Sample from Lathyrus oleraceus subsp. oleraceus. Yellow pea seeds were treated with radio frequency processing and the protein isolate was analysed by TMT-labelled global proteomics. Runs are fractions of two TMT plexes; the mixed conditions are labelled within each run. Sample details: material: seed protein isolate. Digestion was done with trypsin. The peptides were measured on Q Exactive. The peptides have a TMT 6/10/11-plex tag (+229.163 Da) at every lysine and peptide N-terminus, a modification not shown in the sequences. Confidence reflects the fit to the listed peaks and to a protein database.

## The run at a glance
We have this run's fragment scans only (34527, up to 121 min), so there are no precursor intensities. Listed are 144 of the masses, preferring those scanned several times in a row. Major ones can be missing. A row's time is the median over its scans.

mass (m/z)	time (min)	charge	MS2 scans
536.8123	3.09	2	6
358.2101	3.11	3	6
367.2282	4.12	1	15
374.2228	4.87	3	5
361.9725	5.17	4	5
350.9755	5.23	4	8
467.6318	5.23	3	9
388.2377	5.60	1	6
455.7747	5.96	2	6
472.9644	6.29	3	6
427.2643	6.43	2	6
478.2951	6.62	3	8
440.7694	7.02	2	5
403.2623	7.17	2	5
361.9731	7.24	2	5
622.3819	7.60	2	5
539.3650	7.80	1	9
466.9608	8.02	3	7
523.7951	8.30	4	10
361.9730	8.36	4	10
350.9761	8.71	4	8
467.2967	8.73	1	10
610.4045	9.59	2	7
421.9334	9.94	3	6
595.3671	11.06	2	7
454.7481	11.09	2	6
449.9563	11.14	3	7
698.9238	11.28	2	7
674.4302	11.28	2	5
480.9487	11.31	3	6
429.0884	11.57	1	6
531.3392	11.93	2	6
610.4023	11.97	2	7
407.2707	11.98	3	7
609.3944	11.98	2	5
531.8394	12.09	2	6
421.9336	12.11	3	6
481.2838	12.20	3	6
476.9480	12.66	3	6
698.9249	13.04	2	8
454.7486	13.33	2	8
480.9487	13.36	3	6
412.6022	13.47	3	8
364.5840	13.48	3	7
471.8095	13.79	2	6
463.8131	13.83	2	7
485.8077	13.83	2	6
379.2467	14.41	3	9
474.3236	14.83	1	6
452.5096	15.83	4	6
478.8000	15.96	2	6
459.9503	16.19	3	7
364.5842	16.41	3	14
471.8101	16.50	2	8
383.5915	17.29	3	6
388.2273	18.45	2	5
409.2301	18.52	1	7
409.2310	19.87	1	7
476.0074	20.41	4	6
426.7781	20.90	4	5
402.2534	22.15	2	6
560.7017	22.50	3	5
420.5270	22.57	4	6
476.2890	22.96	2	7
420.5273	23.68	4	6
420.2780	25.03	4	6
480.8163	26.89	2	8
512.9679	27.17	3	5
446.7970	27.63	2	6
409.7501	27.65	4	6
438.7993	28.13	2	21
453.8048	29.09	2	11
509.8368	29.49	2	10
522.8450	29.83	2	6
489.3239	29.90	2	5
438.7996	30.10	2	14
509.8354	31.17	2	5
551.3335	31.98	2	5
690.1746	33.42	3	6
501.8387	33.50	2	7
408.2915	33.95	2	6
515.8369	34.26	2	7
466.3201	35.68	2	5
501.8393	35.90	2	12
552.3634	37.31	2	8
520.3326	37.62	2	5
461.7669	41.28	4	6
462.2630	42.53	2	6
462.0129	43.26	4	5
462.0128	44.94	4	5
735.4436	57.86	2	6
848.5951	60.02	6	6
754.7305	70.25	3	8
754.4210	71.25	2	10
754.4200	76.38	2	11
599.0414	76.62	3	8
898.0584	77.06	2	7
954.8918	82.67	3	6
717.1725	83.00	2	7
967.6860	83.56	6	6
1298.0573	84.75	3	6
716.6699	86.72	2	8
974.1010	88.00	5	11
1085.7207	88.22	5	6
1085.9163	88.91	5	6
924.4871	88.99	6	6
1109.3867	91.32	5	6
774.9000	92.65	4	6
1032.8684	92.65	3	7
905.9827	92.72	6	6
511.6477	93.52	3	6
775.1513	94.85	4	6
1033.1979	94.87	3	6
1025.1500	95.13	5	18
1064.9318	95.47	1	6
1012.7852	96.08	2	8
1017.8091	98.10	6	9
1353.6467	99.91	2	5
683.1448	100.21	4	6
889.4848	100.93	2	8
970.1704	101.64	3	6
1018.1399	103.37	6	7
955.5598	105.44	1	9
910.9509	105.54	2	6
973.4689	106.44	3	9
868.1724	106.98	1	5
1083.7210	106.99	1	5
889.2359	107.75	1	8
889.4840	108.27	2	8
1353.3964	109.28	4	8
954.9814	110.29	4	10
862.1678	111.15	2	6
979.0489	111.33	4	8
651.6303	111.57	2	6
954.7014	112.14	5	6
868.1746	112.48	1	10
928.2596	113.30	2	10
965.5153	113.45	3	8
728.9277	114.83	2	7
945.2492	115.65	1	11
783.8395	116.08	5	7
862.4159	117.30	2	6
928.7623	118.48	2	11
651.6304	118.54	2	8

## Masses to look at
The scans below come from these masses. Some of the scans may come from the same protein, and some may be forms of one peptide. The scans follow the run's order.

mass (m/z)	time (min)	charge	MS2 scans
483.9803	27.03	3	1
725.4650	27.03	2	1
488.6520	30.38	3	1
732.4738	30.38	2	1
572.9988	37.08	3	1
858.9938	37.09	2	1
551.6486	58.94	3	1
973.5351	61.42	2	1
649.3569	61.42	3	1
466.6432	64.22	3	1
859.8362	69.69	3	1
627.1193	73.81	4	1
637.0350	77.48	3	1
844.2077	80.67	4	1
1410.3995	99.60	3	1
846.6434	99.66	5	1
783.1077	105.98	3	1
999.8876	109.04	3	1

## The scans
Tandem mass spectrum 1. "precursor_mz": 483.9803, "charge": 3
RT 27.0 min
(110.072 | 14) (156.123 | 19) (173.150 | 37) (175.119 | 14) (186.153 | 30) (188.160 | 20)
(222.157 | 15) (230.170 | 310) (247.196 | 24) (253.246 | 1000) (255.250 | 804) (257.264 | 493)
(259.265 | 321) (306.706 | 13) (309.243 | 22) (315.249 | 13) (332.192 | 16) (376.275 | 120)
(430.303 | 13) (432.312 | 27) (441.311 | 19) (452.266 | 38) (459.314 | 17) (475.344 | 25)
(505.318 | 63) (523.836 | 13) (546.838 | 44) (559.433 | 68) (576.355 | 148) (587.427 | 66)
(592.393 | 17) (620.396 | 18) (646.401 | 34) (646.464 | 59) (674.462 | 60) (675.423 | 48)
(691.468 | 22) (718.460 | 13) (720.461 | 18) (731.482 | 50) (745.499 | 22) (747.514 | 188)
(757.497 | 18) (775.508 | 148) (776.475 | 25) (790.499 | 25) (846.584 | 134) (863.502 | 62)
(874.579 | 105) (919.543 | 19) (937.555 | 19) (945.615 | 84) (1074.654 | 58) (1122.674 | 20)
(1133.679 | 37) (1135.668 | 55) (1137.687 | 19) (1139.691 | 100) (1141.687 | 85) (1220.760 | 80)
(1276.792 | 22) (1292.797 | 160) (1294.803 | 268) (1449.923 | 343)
First choice: KSTVAEK [99%]
Fragment matches: 230.170 (whole tag), 376.275 (y1), 505.318 (y2), 559.433 (a1), 576.355 (y3), 587.427 (b1), 646.464 (a2), 674.462 (b2), 675.423 (y4), 747.514 (a3), 757.497 (b3-H2O), 775.508 (b3), 776.475 (y5), 846.584 (a4), 863.502 (y6), 874.579 (b4), 945.615 (b5), 1074.654 (b6), 1449.923 (p)

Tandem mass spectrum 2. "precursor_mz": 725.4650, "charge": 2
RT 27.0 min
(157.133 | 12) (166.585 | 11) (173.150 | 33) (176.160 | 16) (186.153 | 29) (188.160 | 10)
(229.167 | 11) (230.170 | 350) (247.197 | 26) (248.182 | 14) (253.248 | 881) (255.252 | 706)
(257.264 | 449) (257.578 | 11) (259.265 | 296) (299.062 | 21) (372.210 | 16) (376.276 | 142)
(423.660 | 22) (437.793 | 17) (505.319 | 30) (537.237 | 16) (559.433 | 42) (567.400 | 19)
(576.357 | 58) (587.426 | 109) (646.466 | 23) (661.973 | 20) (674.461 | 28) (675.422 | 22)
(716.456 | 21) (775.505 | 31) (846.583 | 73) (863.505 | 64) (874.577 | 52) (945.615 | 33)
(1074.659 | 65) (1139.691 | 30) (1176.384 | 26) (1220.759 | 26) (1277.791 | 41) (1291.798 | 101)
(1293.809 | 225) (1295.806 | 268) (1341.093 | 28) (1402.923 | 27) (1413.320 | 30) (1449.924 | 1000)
The same neutral mass as scan 1, in a different charge state and at about the same time. Recurring here: scan 1's b4, b5, b6, y1, y2, y3, y4 and y6.
First choice: KSTVAEK [90%]
Fragment matches: 230.170 (whole tag), 376.276 (y1), 437.793 (b4++), 505.319 (y2), 559.433 (a1), 576.357 (y3), 587.426 (b1), 646.466 (a2), 674.461 (b2), 675.422 (y4), 716.456 (p-H2O++), 775.505 (b3), 846.583 (a4), 863.505 (y6), 874.577 (b4), 945.615 (b5), 1074.659 (b6), 1449.924 (p)

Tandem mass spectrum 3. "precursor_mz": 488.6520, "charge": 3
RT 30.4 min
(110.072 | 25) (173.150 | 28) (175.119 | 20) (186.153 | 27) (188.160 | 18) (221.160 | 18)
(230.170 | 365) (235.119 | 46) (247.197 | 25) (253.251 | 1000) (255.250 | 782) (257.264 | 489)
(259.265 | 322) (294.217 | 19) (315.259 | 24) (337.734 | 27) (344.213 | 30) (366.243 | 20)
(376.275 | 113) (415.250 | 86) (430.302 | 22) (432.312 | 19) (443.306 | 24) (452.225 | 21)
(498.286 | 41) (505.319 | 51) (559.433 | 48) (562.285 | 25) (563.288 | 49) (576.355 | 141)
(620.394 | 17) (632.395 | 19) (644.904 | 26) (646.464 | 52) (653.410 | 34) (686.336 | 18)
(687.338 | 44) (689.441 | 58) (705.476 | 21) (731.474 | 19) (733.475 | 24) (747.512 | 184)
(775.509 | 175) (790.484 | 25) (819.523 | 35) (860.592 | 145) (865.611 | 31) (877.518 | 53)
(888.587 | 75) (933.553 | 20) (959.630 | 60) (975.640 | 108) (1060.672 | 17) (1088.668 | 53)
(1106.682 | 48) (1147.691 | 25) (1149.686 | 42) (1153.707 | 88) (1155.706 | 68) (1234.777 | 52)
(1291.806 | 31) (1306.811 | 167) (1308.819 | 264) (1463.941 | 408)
First choice: KSTIAEK [99%]
Fragment matches: 230.170 (whole tag), 294.217 (b1++), 337.734 (b2++), 376.275 (y1), 505.319 (y2), 559.433 (a1), 576.355 (y3), 646.464 (a2), 689.441 (y4), 747.512 (a3), 775.509 (b3), 790.484 (y5), 860.592 (a4), 877.518 (y6), 888.587 (b4), 959.630 (b5), 1060.672 (a6), 1088.668 (b6), 1463.941 (p)

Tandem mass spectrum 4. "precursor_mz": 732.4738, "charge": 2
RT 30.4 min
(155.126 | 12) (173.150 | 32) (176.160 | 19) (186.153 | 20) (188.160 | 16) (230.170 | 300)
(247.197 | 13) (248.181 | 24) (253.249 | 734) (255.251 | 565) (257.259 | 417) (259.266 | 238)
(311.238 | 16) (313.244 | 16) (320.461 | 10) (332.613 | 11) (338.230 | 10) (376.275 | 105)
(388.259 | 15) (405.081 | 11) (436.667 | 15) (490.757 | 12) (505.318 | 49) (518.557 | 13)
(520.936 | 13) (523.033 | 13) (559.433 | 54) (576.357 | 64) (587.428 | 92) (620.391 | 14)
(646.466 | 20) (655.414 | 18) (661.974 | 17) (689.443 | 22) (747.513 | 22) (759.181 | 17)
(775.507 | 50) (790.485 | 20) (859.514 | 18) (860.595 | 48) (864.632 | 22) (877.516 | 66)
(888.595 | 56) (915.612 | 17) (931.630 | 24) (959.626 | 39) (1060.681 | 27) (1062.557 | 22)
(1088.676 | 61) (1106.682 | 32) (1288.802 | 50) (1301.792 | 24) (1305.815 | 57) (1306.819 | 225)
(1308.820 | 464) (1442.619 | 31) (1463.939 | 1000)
The same neutral mass as scan 3, at another charge and at about the same time. The peaks in common include scan 3's b5, b6, y1, y2, y3, y4, y5 and y6.
First choice: KSTIAEK [90%]
Fragment matches: 230.170 (whole tag), 376.275 (y1), 505.318 (y2), 559.433 (a1), 576.357 (y3), 587.428 (b1), 646.466 (a2), 689.443 (y4), 747.513 (a3), 775.507 (b3), 790.485 (y5), 859.514 (y6-H2O), 860.595 (a4), 877.516 (y6), 888.595 (b4), 931.630 (a5), 959.626 (b5), 1060.681 (a6), 1088.676 (b6), 1463.939 (p)

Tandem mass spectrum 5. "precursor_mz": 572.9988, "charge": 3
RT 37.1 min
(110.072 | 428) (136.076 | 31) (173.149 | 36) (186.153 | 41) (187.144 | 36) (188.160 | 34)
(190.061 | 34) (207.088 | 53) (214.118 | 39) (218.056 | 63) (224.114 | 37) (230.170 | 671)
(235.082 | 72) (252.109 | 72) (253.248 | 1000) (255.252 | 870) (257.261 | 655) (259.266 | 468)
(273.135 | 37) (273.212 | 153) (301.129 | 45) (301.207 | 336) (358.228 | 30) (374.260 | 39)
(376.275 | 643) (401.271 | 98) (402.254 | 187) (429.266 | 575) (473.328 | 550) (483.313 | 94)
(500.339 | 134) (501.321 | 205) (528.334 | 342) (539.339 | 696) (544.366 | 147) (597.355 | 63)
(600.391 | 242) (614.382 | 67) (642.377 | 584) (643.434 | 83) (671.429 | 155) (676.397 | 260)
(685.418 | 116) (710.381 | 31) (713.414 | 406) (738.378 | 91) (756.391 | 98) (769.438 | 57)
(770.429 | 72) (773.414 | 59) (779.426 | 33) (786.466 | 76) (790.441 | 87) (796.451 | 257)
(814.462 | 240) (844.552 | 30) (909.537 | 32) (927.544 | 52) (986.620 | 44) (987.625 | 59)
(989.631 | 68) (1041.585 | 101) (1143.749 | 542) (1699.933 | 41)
First choice: AQVNATLNHYK [99%]
Fragment matches: 110.072 (H immonium), 136.076 (Y immonium), 214.118 (internal VN), 224.114 (internal NH-CO), 230.170 (whole tag), 252.109 (internal NH), 273.135 (internal HY-CO), 273.212 (a1), 301.129 (internal HY), 301.207 (b1), 376.275 (y1), 401.271 (a2), 429.266 (b2), 500.339 (a3), 528.334 (b3), 539.339 (y2), 614.382 (a4), 642.377 (b4), 676.397 (y3), 685.418 (a5), 713.414 (b5), 773.414 (y4-NH3), 786.466 (a6), 790.441 (y4), 796.451 (b6-H2O), 814.462 (b6), 909.537 (b7-H2O), 927.544 (b7), 1041.585 (b8)
Likely interfering peptide: ATVVAPK, 2+, precursor 572.38. Ions: 402.254 (b2), 473.328 (y2), 501.321 (b3), 544.366 (y3), 600.391 (b4), 643.434 (y4), 671.429 (b5)

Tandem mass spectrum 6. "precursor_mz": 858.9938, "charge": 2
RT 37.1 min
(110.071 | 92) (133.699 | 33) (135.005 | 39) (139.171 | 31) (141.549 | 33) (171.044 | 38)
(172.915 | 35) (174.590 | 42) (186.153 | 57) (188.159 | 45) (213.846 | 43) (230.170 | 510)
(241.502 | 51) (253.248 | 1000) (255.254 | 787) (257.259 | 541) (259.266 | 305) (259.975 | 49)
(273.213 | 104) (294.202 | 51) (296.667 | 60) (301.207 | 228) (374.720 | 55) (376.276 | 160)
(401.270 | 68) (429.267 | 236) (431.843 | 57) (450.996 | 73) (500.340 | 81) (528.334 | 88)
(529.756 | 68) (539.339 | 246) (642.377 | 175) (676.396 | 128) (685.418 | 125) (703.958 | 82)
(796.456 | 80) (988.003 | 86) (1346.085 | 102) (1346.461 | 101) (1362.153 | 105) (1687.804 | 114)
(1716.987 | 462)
The same neutral mass as scan 5, in a different charge state and at about the same time. Recurring here: scan 5's b1, b2, b3, b4, y1, y2 and y3.
First choice: AQVNATLNHYK [99%]
Fragment matches: 110.071 (H immonium), 230.170 (whole tag), 273.213 (a1), 301.207 (b1), 376.276 (y1), 401.270 (a2), 429.267 (b2), 500.340 (a3), 528.334 (b3), 539.339 (y2), 642.377 (b4), 676.396 (y3), 796.456 (b6-H2O), 1716.987 (p)

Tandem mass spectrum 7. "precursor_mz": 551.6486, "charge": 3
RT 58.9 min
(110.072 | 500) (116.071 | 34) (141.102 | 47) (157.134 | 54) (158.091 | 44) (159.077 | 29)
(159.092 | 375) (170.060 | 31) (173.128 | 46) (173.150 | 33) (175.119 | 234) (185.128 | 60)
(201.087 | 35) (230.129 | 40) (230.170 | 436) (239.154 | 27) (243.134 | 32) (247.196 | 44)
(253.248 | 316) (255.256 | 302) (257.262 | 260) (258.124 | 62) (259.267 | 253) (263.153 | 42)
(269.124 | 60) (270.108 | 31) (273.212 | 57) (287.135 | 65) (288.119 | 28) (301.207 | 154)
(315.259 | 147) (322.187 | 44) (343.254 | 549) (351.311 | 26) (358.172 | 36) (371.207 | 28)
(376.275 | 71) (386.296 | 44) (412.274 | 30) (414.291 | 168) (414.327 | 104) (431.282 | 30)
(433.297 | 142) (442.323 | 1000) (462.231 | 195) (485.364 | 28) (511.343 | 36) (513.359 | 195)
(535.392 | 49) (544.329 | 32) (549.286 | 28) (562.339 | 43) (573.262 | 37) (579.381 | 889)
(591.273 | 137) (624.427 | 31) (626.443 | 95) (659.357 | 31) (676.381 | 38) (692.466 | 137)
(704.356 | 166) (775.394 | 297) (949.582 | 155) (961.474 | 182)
First choice: LVHLWALESAER [99%]
Fragment matches: 110.072 (H immonium), 157.134 (internal AL-CO), 158.091 (y1-NH3), 159.077 (internal SA), 159.092 (W immonium), 175.119 (y1), 185.128 (internal AL), 201.087 (internal AE), 230.129 (internal WA-CO), 230.170 (whole tag), 243.134 (internal LE), 258.124 (internal WA), 270.108 (internal ESA-H2O), 287.135 (y2-NH3), 288.119 (internal ESA), 315.259 (a1), 343.254 (b1), 358.172 (y3-NH3), 371.207 (internal LWA), 414.327 (a2), 442.323 (b2), 462.231 (y4), 573.262 (y5-H2O), 579.381 (b3), 591.273 (y5), 692.466 (b4), 704.356 (y6), 775.394 (y7), 949.582 (b6), 961.474 (y8)

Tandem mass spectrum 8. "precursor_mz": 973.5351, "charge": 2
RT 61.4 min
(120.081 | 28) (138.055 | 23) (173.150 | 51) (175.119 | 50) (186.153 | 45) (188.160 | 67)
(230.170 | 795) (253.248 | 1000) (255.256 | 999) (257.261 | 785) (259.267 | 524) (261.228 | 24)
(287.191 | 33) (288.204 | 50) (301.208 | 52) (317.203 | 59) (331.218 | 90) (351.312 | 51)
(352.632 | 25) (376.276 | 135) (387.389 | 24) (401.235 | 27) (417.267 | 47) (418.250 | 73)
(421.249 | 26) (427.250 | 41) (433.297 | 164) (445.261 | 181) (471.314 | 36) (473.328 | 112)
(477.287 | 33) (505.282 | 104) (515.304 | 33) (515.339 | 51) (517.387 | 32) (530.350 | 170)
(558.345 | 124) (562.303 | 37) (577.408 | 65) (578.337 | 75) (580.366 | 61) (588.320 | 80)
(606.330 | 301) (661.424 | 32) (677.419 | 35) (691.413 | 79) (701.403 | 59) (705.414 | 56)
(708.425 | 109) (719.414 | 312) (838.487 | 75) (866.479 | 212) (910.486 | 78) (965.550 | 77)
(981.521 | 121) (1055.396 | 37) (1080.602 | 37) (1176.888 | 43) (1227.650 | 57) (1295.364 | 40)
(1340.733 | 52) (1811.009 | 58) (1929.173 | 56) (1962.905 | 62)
First choice: STSTLFVASDQFGK [99%]
Fragment matches: 120.081 (F immonium), 230.170 (whole tag), 317.203 (b1), 376.276 (y1), 418.250 (b2), 433.297 (y2), 477.287 (a3), 505.282 (b3), 578.337 (a4), 580.366 (y3), 588.320 (b4-H2O), 606.330 (b4), 701.403 (b5-H2O), 708.425 (y4), 719.414 (b5), 838.487 (a6), 866.479 (b6), 910.486 (y6), 965.550 (b7), 981.521 (y7), 1227.650 (y9), 1340.733 (y10)

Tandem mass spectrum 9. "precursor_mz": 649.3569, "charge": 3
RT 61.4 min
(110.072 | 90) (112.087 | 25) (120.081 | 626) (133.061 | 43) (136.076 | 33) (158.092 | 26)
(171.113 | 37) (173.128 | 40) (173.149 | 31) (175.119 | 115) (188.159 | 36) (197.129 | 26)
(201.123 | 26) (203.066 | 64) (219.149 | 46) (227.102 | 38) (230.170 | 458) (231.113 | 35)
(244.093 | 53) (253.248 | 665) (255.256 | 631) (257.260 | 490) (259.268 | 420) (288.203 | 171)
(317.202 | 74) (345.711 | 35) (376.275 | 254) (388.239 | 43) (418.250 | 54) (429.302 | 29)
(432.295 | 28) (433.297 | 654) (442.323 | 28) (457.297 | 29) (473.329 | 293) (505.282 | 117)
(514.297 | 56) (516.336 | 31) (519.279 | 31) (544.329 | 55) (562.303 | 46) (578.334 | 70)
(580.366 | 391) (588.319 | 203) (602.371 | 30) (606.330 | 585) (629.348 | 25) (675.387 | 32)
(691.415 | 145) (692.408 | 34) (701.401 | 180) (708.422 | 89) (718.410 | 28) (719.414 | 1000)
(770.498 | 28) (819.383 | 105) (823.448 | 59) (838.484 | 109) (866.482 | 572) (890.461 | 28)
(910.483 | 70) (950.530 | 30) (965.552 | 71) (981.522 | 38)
The same neutral mass as scan 8, at another charge and at about the same time. Recurring here: that scan's b6, b7, y1, y2, y3, y4, y6 and y7.
First choice: STSTLFVASDQFGK [99%]
Fragment matches: 120.081 (F immonium), 171.113 (internal VA), 203.066 (internal SD), 230.170 (whole tag), 244.093 (internal DQ), 317.202 (b1), 376.275 (y1), 418.250 (b2), 433.297 (y2), 505.282 (b3), 578.334 (a4), 580.366 (y3), 588.319 (b4-H2O), 606.330 (b4), 691.415 (a5), 701.401 (b5-H2O), 708.422 (y4), 719.414 (b5), 823.448 (y5), 838.484 (a6), 866.482 (b6), 910.483 (y6), 965.552 (b7), 981.522 (y7)

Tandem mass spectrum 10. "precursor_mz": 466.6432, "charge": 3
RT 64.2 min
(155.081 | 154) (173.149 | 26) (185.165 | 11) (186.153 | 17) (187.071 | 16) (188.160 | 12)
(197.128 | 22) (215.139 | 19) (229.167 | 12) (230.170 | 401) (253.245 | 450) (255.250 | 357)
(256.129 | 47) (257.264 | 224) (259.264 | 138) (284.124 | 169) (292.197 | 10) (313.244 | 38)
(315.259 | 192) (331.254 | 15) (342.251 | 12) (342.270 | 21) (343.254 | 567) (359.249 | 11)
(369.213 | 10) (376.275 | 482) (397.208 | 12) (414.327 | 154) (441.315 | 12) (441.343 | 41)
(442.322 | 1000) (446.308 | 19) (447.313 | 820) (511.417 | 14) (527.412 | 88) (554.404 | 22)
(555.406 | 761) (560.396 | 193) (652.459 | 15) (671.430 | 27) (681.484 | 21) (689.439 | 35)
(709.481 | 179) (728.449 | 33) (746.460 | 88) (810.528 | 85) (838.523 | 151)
First choice: LVLPGELAK [99%]
Fragment matches: 155.081 (internal PG), 187.071 (internal GE), 230.170 (whole tag), 284.124 (internal PGE), 315.259 (a1), 343.254 (b1), 359.249 (y1-NH3), 376.275 (y1), 397.208 (internal LPGE), 414.327 (a2), 442.322 (b2), 447.313 (y2), 527.412 (a3), 555.406 (b3), 560.396 (y3), 652.459 (b4), 671.430 (y4-H2O), 681.484 (a5), 689.439 (y4), 709.481 (b5), 728.449 (y5-H2O), 746.460 (y5), 810.528 (a6), 838.523 (b6)

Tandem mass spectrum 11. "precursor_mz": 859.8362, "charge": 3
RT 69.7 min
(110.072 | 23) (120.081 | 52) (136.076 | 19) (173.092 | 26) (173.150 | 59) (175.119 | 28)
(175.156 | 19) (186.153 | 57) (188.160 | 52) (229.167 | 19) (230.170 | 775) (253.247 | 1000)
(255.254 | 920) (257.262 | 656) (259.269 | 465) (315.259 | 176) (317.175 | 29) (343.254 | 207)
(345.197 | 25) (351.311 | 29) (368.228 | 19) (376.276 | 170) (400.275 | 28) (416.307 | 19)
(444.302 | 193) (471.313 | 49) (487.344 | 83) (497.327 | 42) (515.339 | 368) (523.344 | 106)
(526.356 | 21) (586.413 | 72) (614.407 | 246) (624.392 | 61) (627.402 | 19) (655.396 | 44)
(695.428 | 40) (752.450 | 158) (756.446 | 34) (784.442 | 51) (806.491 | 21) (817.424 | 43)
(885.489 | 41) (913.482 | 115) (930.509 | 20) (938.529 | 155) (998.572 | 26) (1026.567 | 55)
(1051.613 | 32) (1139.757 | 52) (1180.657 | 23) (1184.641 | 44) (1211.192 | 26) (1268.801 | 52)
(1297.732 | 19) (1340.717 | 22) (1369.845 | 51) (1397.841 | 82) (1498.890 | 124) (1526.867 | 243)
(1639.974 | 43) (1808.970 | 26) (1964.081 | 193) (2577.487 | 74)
First choice: ITAVPAKEEEIWGATFK [99%]
Fragment matches: 120.081 (F immonium), 230.170 (whole tag), 315.259 (a1), 343.254 (b1), 376.276 (y1), 416.307 (a2), 444.302 (b2), 487.344 (a3), 497.327 (b3-H2O), 515.339 (b3), 523.344 (y2), 526.356 (internal PAK), 586.413 (a4), 614.407 (b4), 624.392 (y3), 655.396 (internal PAKE), 695.428 (y4), 752.450 (y5), 784.442 (internal PAKEE), 913.482 (internal PAKEEE), 938.529 (y6), 1051.613 (y7), 1139.757 (b7), 1180.657 (y8), 1268.801 (b8), 1369.845 (a9), 1397.841 (b9), 1639.974 (b11), 1964.081 (y13), 2577.487 (p)

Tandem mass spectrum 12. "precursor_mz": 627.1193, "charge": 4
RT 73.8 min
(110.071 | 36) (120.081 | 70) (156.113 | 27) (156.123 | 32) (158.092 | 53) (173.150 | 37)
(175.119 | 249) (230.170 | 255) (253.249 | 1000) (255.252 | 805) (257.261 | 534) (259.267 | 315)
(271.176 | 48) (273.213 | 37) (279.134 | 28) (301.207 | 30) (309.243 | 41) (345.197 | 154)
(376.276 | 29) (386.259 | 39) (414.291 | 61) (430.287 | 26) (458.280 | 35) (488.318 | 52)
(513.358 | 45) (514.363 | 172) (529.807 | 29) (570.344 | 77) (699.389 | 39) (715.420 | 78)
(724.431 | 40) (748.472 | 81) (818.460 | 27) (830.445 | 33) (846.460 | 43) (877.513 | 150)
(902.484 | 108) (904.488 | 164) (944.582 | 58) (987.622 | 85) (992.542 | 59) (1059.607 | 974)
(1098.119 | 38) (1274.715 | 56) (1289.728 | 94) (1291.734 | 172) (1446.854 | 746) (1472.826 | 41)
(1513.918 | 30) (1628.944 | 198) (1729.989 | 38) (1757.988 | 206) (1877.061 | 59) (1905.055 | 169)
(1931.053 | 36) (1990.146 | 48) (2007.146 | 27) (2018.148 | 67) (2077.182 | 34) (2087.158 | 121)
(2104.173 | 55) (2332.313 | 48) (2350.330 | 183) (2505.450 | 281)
First choice: DLKEDPKDEFLSLLR [99%]
Fragment matches: 120.081 (F immonium), 158.092 (y1-NH3), 175.119 (y1), 230.170 (whole tag), 271.176 (y2-NH3), 301.207 (y5++), 345.197 (b1), 430.287 (a2), 458.280 (b2), 488.318 (y4), 570.344 (internal DPK), 699.389 (internal KEDP), 715.420 (y10-NH3++), 748.472 (y6), 846.460 (internal PKDEF), 877.513 (y7), 944.582 (b4), 992.542 (y8), 1059.607 (b5), 1446.854 (y10), 1513.918 (b7), 1628.944 (b8), 1729.989 (a9), 1757.988 (b9), 1877.061 (a10), 1905.055 (b10), 1990.146 (a11), 2018.148 (b11), 2087.158 (b12-H2O), 2505.450 (p)

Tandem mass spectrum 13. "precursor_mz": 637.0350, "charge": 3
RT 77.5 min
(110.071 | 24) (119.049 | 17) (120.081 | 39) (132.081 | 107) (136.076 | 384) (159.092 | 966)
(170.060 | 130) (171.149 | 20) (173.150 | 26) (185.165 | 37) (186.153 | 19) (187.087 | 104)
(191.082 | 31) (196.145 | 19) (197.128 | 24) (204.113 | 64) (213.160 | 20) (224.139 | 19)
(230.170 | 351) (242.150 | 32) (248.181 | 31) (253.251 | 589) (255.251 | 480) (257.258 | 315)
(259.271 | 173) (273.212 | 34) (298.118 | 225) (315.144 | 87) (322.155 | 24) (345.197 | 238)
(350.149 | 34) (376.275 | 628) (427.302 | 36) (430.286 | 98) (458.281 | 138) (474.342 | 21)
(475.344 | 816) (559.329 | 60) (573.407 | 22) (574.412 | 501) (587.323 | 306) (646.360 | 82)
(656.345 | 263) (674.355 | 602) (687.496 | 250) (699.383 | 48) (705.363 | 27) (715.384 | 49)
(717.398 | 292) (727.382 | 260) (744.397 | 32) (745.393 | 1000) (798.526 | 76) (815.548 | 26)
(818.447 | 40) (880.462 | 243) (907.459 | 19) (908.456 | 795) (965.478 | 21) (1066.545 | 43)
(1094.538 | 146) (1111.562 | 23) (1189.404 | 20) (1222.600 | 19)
First choice: DIESAYWQLVVK [99%]
Fragment matches: 136.076 (Y immonium), 159.092 (W immonium), 185.165 (internal LV-CO), 213.160 (internal LV), 230.170 (whole tag), 242.150 (internal QL), 315.144 (internal WQ), 322.155 (internal YW-CO), 345.197 (b1), 350.149 (internal YW), 376.275 (y1), 430.286 (a2), 458.281 (b2), 475.344 (y2), 559.329 (a3), 574.412 (y3), 587.323 (b3), 646.360 (a4), 656.345 (b4-H2O), 674.355 (b4), 687.496 (y4), 717.398 (y10-H2O++), 727.382 (b5-H2O), 745.393 (b5), 798.526 (y5-NH3), 815.548 (y5), 880.462 (a6), 908.456 (b6), 1066.545 (a7), 1094.538 (b7), 1222.600 (b8)

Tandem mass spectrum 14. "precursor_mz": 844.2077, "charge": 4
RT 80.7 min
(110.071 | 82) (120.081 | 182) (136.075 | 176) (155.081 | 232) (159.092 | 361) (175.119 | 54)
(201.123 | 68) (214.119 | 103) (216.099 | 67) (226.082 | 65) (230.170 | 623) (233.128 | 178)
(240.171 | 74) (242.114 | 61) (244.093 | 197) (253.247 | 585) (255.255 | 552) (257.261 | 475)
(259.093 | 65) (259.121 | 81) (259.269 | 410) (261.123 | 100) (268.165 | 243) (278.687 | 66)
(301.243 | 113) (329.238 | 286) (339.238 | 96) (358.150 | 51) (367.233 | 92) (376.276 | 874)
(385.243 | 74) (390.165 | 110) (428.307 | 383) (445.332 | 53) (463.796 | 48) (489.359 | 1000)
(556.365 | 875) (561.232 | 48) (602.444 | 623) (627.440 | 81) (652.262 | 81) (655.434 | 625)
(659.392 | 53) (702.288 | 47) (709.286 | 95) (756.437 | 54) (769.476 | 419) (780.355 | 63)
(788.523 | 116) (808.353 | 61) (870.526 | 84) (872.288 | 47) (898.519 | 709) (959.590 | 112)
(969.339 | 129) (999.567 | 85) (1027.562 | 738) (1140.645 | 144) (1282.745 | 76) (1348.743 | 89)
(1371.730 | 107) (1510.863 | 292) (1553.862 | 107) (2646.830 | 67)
First choice: VVQVNEELSGSPGLVNSSPYENGWIIK [99%]
Fragment matches: 136.075 (Y immonium), 155.081 (internal PG), 159.092 (W immonium), 201.123 (internal LS), 214.119 (internal VN), 216.099 (internal NE-CO), 226.082 (internal NE-H2O), 230.170 (whole tag), 233.128 (internal PY-CO), 242.114 (internal GSP), 244.093 (internal NE), 259.093 (internal EE), 261.123 (internal PY), 268.165 (internal PGL), 301.243 (a1), 329.238 (b1), 358.150 (internal NGW), 367.233 (internal PGLV), 376.276 (y1), 390.165 (internal PYE), 428.307 (b2), 489.359 (y2), 556.365 (b3), 561.232 (internal PYENG), 602.444 (y3), 627.440 (a4), 655.434 (b4), 769.476 (b5), 788.523 (y4), 870.526 (a6), 898.519 (b6), 959.590 (y6), 999.567 (a7), 1027.562 (b7), 1140.645 (b8), 1348.743 (y9), 1371.730 (b11)

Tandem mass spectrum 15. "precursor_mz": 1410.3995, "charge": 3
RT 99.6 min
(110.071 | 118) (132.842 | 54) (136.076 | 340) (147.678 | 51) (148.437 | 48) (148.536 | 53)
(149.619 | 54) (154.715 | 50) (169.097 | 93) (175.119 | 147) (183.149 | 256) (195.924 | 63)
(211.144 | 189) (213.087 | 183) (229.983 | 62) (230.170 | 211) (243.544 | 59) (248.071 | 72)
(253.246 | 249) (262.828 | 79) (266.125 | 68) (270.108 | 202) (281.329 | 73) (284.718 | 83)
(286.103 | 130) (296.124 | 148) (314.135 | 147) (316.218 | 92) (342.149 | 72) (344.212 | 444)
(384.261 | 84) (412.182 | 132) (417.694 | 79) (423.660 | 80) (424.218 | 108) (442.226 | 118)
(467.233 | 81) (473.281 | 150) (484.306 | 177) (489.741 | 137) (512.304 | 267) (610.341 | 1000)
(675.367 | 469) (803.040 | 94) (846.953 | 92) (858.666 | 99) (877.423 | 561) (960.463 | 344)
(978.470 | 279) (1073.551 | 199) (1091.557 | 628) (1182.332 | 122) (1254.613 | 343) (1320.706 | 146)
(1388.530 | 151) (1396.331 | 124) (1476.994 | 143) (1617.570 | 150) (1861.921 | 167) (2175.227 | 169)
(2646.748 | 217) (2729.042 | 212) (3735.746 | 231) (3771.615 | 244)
First choice: NPAYSDTLYVAPLIGPDTVSTMPDQALLAFIDHGAVAR [90%]
Fragment matches: 110.071 (H immonium), 136.076 (Y immonium), 169.097 (internal PA), 175.119 (y1), 183.149 (internal PL-CO), 211.144 (internal PL), 213.087 (internal PD), 230.170 (whole tag), 266.125 (internal HGA), 270.108 (internal GPD), 296.124 (internal PDT-H2O), 314.135 (internal PDT), 316.218 (a1), 344.212 (b1), 412.182 (internal PDQA), 473.281 (y5), 484.306 (a3), 512.304 (b3), 610.341 (y6), 675.367 (b4), 877.423 (b6), 960.463 (b7-H2O), 978.470 (b7), 1073.551 (b8-H2O), 1091.557 (b8), 1254.613 (b9)

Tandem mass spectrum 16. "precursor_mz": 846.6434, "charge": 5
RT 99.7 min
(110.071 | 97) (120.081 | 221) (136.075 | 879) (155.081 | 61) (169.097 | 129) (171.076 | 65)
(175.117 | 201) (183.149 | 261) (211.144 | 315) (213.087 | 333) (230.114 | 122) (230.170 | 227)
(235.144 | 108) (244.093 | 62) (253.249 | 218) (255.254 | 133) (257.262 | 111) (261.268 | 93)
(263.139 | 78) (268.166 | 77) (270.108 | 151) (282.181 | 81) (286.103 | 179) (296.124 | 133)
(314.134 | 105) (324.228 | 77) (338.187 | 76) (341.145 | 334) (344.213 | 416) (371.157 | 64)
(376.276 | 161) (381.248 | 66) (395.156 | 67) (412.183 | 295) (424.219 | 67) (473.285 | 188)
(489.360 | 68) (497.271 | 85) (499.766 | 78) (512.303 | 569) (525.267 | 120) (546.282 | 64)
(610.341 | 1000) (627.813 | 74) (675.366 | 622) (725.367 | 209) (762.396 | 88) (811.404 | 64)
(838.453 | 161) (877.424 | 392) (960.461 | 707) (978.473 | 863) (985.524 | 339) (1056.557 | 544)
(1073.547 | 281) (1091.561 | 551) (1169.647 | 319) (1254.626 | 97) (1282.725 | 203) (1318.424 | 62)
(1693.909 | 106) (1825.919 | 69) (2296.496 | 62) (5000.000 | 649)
Same neutral mass as scan 15, at another charge and at about the same time. Shared peaks include scan 15's b4, b6, b7, b8, b9, y1, y5 and y6.
First choice: NPAYSDTLYVAPLIGPDTVSTMPDQALLAFIDHGAVAR [90%]
Fragment matches: 110.071 (H immonium), 120.081 (F immonium), 136.075 (Y immonium), 155.081 (internal GP), 169.097 (internal PA), 175.117 (y1), 183.149 (internal PL-CO), 211.144 (internal PL), 213.087 (internal PD), 230.170 (whole tag), 235.144 (internal YV-CO), 244.093 (internal DQ), 263.139 (internal YV), 268.166 (internal VAP), 270.108 (internal GPD), 282.181 (internal APL), 296.124 (internal PDT-H2O), 314.134 (internal PDT), 324.228 (internal PLI), 341.145 (internal PDQ), 344.213 (b1), 371.157 (internal GPDT), 381.248 (internal VAPL), 412.183 (internal PDQA), 473.285 (y5), 512.303 (b3), 525.267 (internal PDQAL), 610.341 (y6), 675.366 (b4), 725.367 (y7), 762.396 (b5), 838.453 (y8), 877.424 (b6), 960.461 (b7-H2O), 978.473 (b7), 985.524 (y9), 1056.557 (y10), 1073.547 (b8-H2O), 1091.561 (b8), 1169.647 (y11), 1254.626 (b9), 1282.725 (y12), 1693.909 (y16)

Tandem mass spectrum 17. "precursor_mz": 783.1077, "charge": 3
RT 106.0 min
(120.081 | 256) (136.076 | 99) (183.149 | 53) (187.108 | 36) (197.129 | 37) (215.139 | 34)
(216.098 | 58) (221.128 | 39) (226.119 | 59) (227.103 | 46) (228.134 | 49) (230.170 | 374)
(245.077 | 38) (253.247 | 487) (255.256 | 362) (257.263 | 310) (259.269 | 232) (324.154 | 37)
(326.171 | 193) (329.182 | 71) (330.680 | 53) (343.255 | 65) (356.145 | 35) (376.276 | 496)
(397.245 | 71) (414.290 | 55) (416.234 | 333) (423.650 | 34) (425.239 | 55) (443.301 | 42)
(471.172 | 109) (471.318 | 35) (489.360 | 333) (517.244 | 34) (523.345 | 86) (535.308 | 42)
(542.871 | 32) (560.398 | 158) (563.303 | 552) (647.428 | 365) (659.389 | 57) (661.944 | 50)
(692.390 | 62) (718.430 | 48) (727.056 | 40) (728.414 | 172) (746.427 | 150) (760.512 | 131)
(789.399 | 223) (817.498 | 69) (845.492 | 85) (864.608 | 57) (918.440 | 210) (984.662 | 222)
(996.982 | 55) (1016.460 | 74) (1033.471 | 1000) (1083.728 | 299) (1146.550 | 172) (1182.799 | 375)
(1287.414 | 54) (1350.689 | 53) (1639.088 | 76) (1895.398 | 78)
First choice: ADFPEEDLLTNLLSAIK [99%]
Fragment matches: 120.081 (F immonium), 197.129 (internal LT-H2O), 215.139 (internal LT), 216.098 (internal TN), 227.103 (internal PE), 228.134 (internal NL), 230.170 (whole tag), 245.077 (internal ED), 329.182 (internal LTN), 356.145 (internal PEE), 376.276 (y1), 416.234 (b2), 471.172 (internal PEED), 489.360 (y2), 535.308 (a3), 560.398 (y3), 563.303 (b3), 647.428 (y4), 760.512 (y5), 789.399 (b5), 918.440 (b6), 1033.471 (b7), 1146.550 (b8)

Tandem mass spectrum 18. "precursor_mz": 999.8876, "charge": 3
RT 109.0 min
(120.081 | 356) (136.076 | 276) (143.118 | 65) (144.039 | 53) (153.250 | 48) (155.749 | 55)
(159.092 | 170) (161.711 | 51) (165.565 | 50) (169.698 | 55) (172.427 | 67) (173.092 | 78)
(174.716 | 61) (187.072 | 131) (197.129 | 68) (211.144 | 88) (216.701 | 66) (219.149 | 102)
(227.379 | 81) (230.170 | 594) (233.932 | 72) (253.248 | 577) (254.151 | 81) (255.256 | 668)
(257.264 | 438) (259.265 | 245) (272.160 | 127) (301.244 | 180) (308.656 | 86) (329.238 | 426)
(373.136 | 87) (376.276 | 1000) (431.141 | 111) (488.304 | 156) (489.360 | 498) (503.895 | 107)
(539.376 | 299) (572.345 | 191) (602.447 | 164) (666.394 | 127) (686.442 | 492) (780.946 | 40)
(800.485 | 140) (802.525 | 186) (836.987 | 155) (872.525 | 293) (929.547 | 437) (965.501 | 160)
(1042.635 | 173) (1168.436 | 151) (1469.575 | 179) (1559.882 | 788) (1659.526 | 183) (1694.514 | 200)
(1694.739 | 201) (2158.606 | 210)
First choice: VPLFWGITADGYVVFADDAELLK [90%]
Fragment matches: 120.081 (F immonium), 136.076 (Y immonium), 159.092 (W immonium), 173.092 (internal TA), 187.072 (internal AD), 211.144 (internal PL), 230.170 (whole tag), 254.151 (internal GIT-H2O), 272.160 (internal GIT), 301.244 (a1), 329.238 (b1), 373.136 (internal ADDA), 376.276 (y1), 431.141 (internal DDAE), 489.360 (y2), 539.376 (b3), 602.447 (y3), 686.442 (b4), 802.525 (y5), 872.525 (b5), 929.547 (b6), 1042.635 (b7)

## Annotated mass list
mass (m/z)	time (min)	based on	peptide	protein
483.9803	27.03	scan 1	KSTVAEK	Histone H2B (A0A9D4WP72)
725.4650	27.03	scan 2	KSTVAEK	Histone H2B (A0A9D4WP72)
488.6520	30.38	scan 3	KSTIAEK	a variant or close relative of Histone H2B (A0A9D4WP72)
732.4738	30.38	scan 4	KSTIAEK	a variant or close relative of Histone H2B (A0A9D4WP72)
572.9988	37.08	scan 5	AQVNATLNHYK	Annexin (A0A9D4YC37)
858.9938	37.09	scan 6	AQVNATLNHYK	Annexin (A0A9D4YC37)
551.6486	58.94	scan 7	LVHLWALESAER	Annexin (A0A9D4YC37)
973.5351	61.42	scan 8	STSTLFVASDQFGK	DUF3700 domain-containing protein (A0A9D4X958)
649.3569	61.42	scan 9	STSTLFVASDQFGK	DUF3700 domain-containing protein (A0A9D4X958)
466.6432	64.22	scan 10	LVLPGELAK	Histone H2B (A0A9D4WP72)
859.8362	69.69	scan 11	ITAVPAKEEEIWGATFK	DUF3700 domain-containing protein (A0A9D4X958)
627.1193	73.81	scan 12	DLKEDPKDEFLSLLR	Annexin (A0A9D4YC37)
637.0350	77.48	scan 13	DIESAYWQLVVK	Transaldolase (A0A9D5B6T3)
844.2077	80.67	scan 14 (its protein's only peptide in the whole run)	VVQVNEELSGSPGLVNSSPYENGWIIK	Glycine cleavage system H protein (A0A9D4ZVG3) (rests on one peptide)
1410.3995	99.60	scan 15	NPAYSDTLYVAPLIGPDTVSTMPDQALLAFIDHGAVAR	Transaldolase (A0A9D5B6T3)
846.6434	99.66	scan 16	NPAYSDTLYVAPLIGPDTVSTMPDQALLAFIDHGAVAR	Transaldolase (A0A9D5B6T3)
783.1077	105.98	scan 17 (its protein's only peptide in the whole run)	ADFPEEDLLTNLLSAIK	Ribosomal protein (A0A9D4VTE2) (rests on one peptide)
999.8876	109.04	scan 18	VPLFWGITADGYVVFADDAELLK	DUF3700 domain-containing protein (A0A9D4X958)

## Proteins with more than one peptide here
- Scans 1, 2, 3, 4 and 10: 3 peptides of Histone H2B (KIW84_052169, A0A9D4WP72) or of its close relatives.
- Scans 5, 6, 7 and 12: 3 peptides of Annexin (KIW84_022274, A0A9D4YC37). These scans cover residues 76-87, 199-209 and 219-233 of its 316 residues.
- Scans 8, 9, 11 and 18: 3 peptides of DUF3700 domain-containing protein (KIW84_041132, A0A9D4X958). These scans cover residues 140-176 and 209-225 of its 236 residues.
- Scans 13, 15 and 16: 2 peptides of Transaldolase (KIW84_036279, A0A9D5B6T3). These scans cover residues 146-157 and 345-382 of its 452 residues.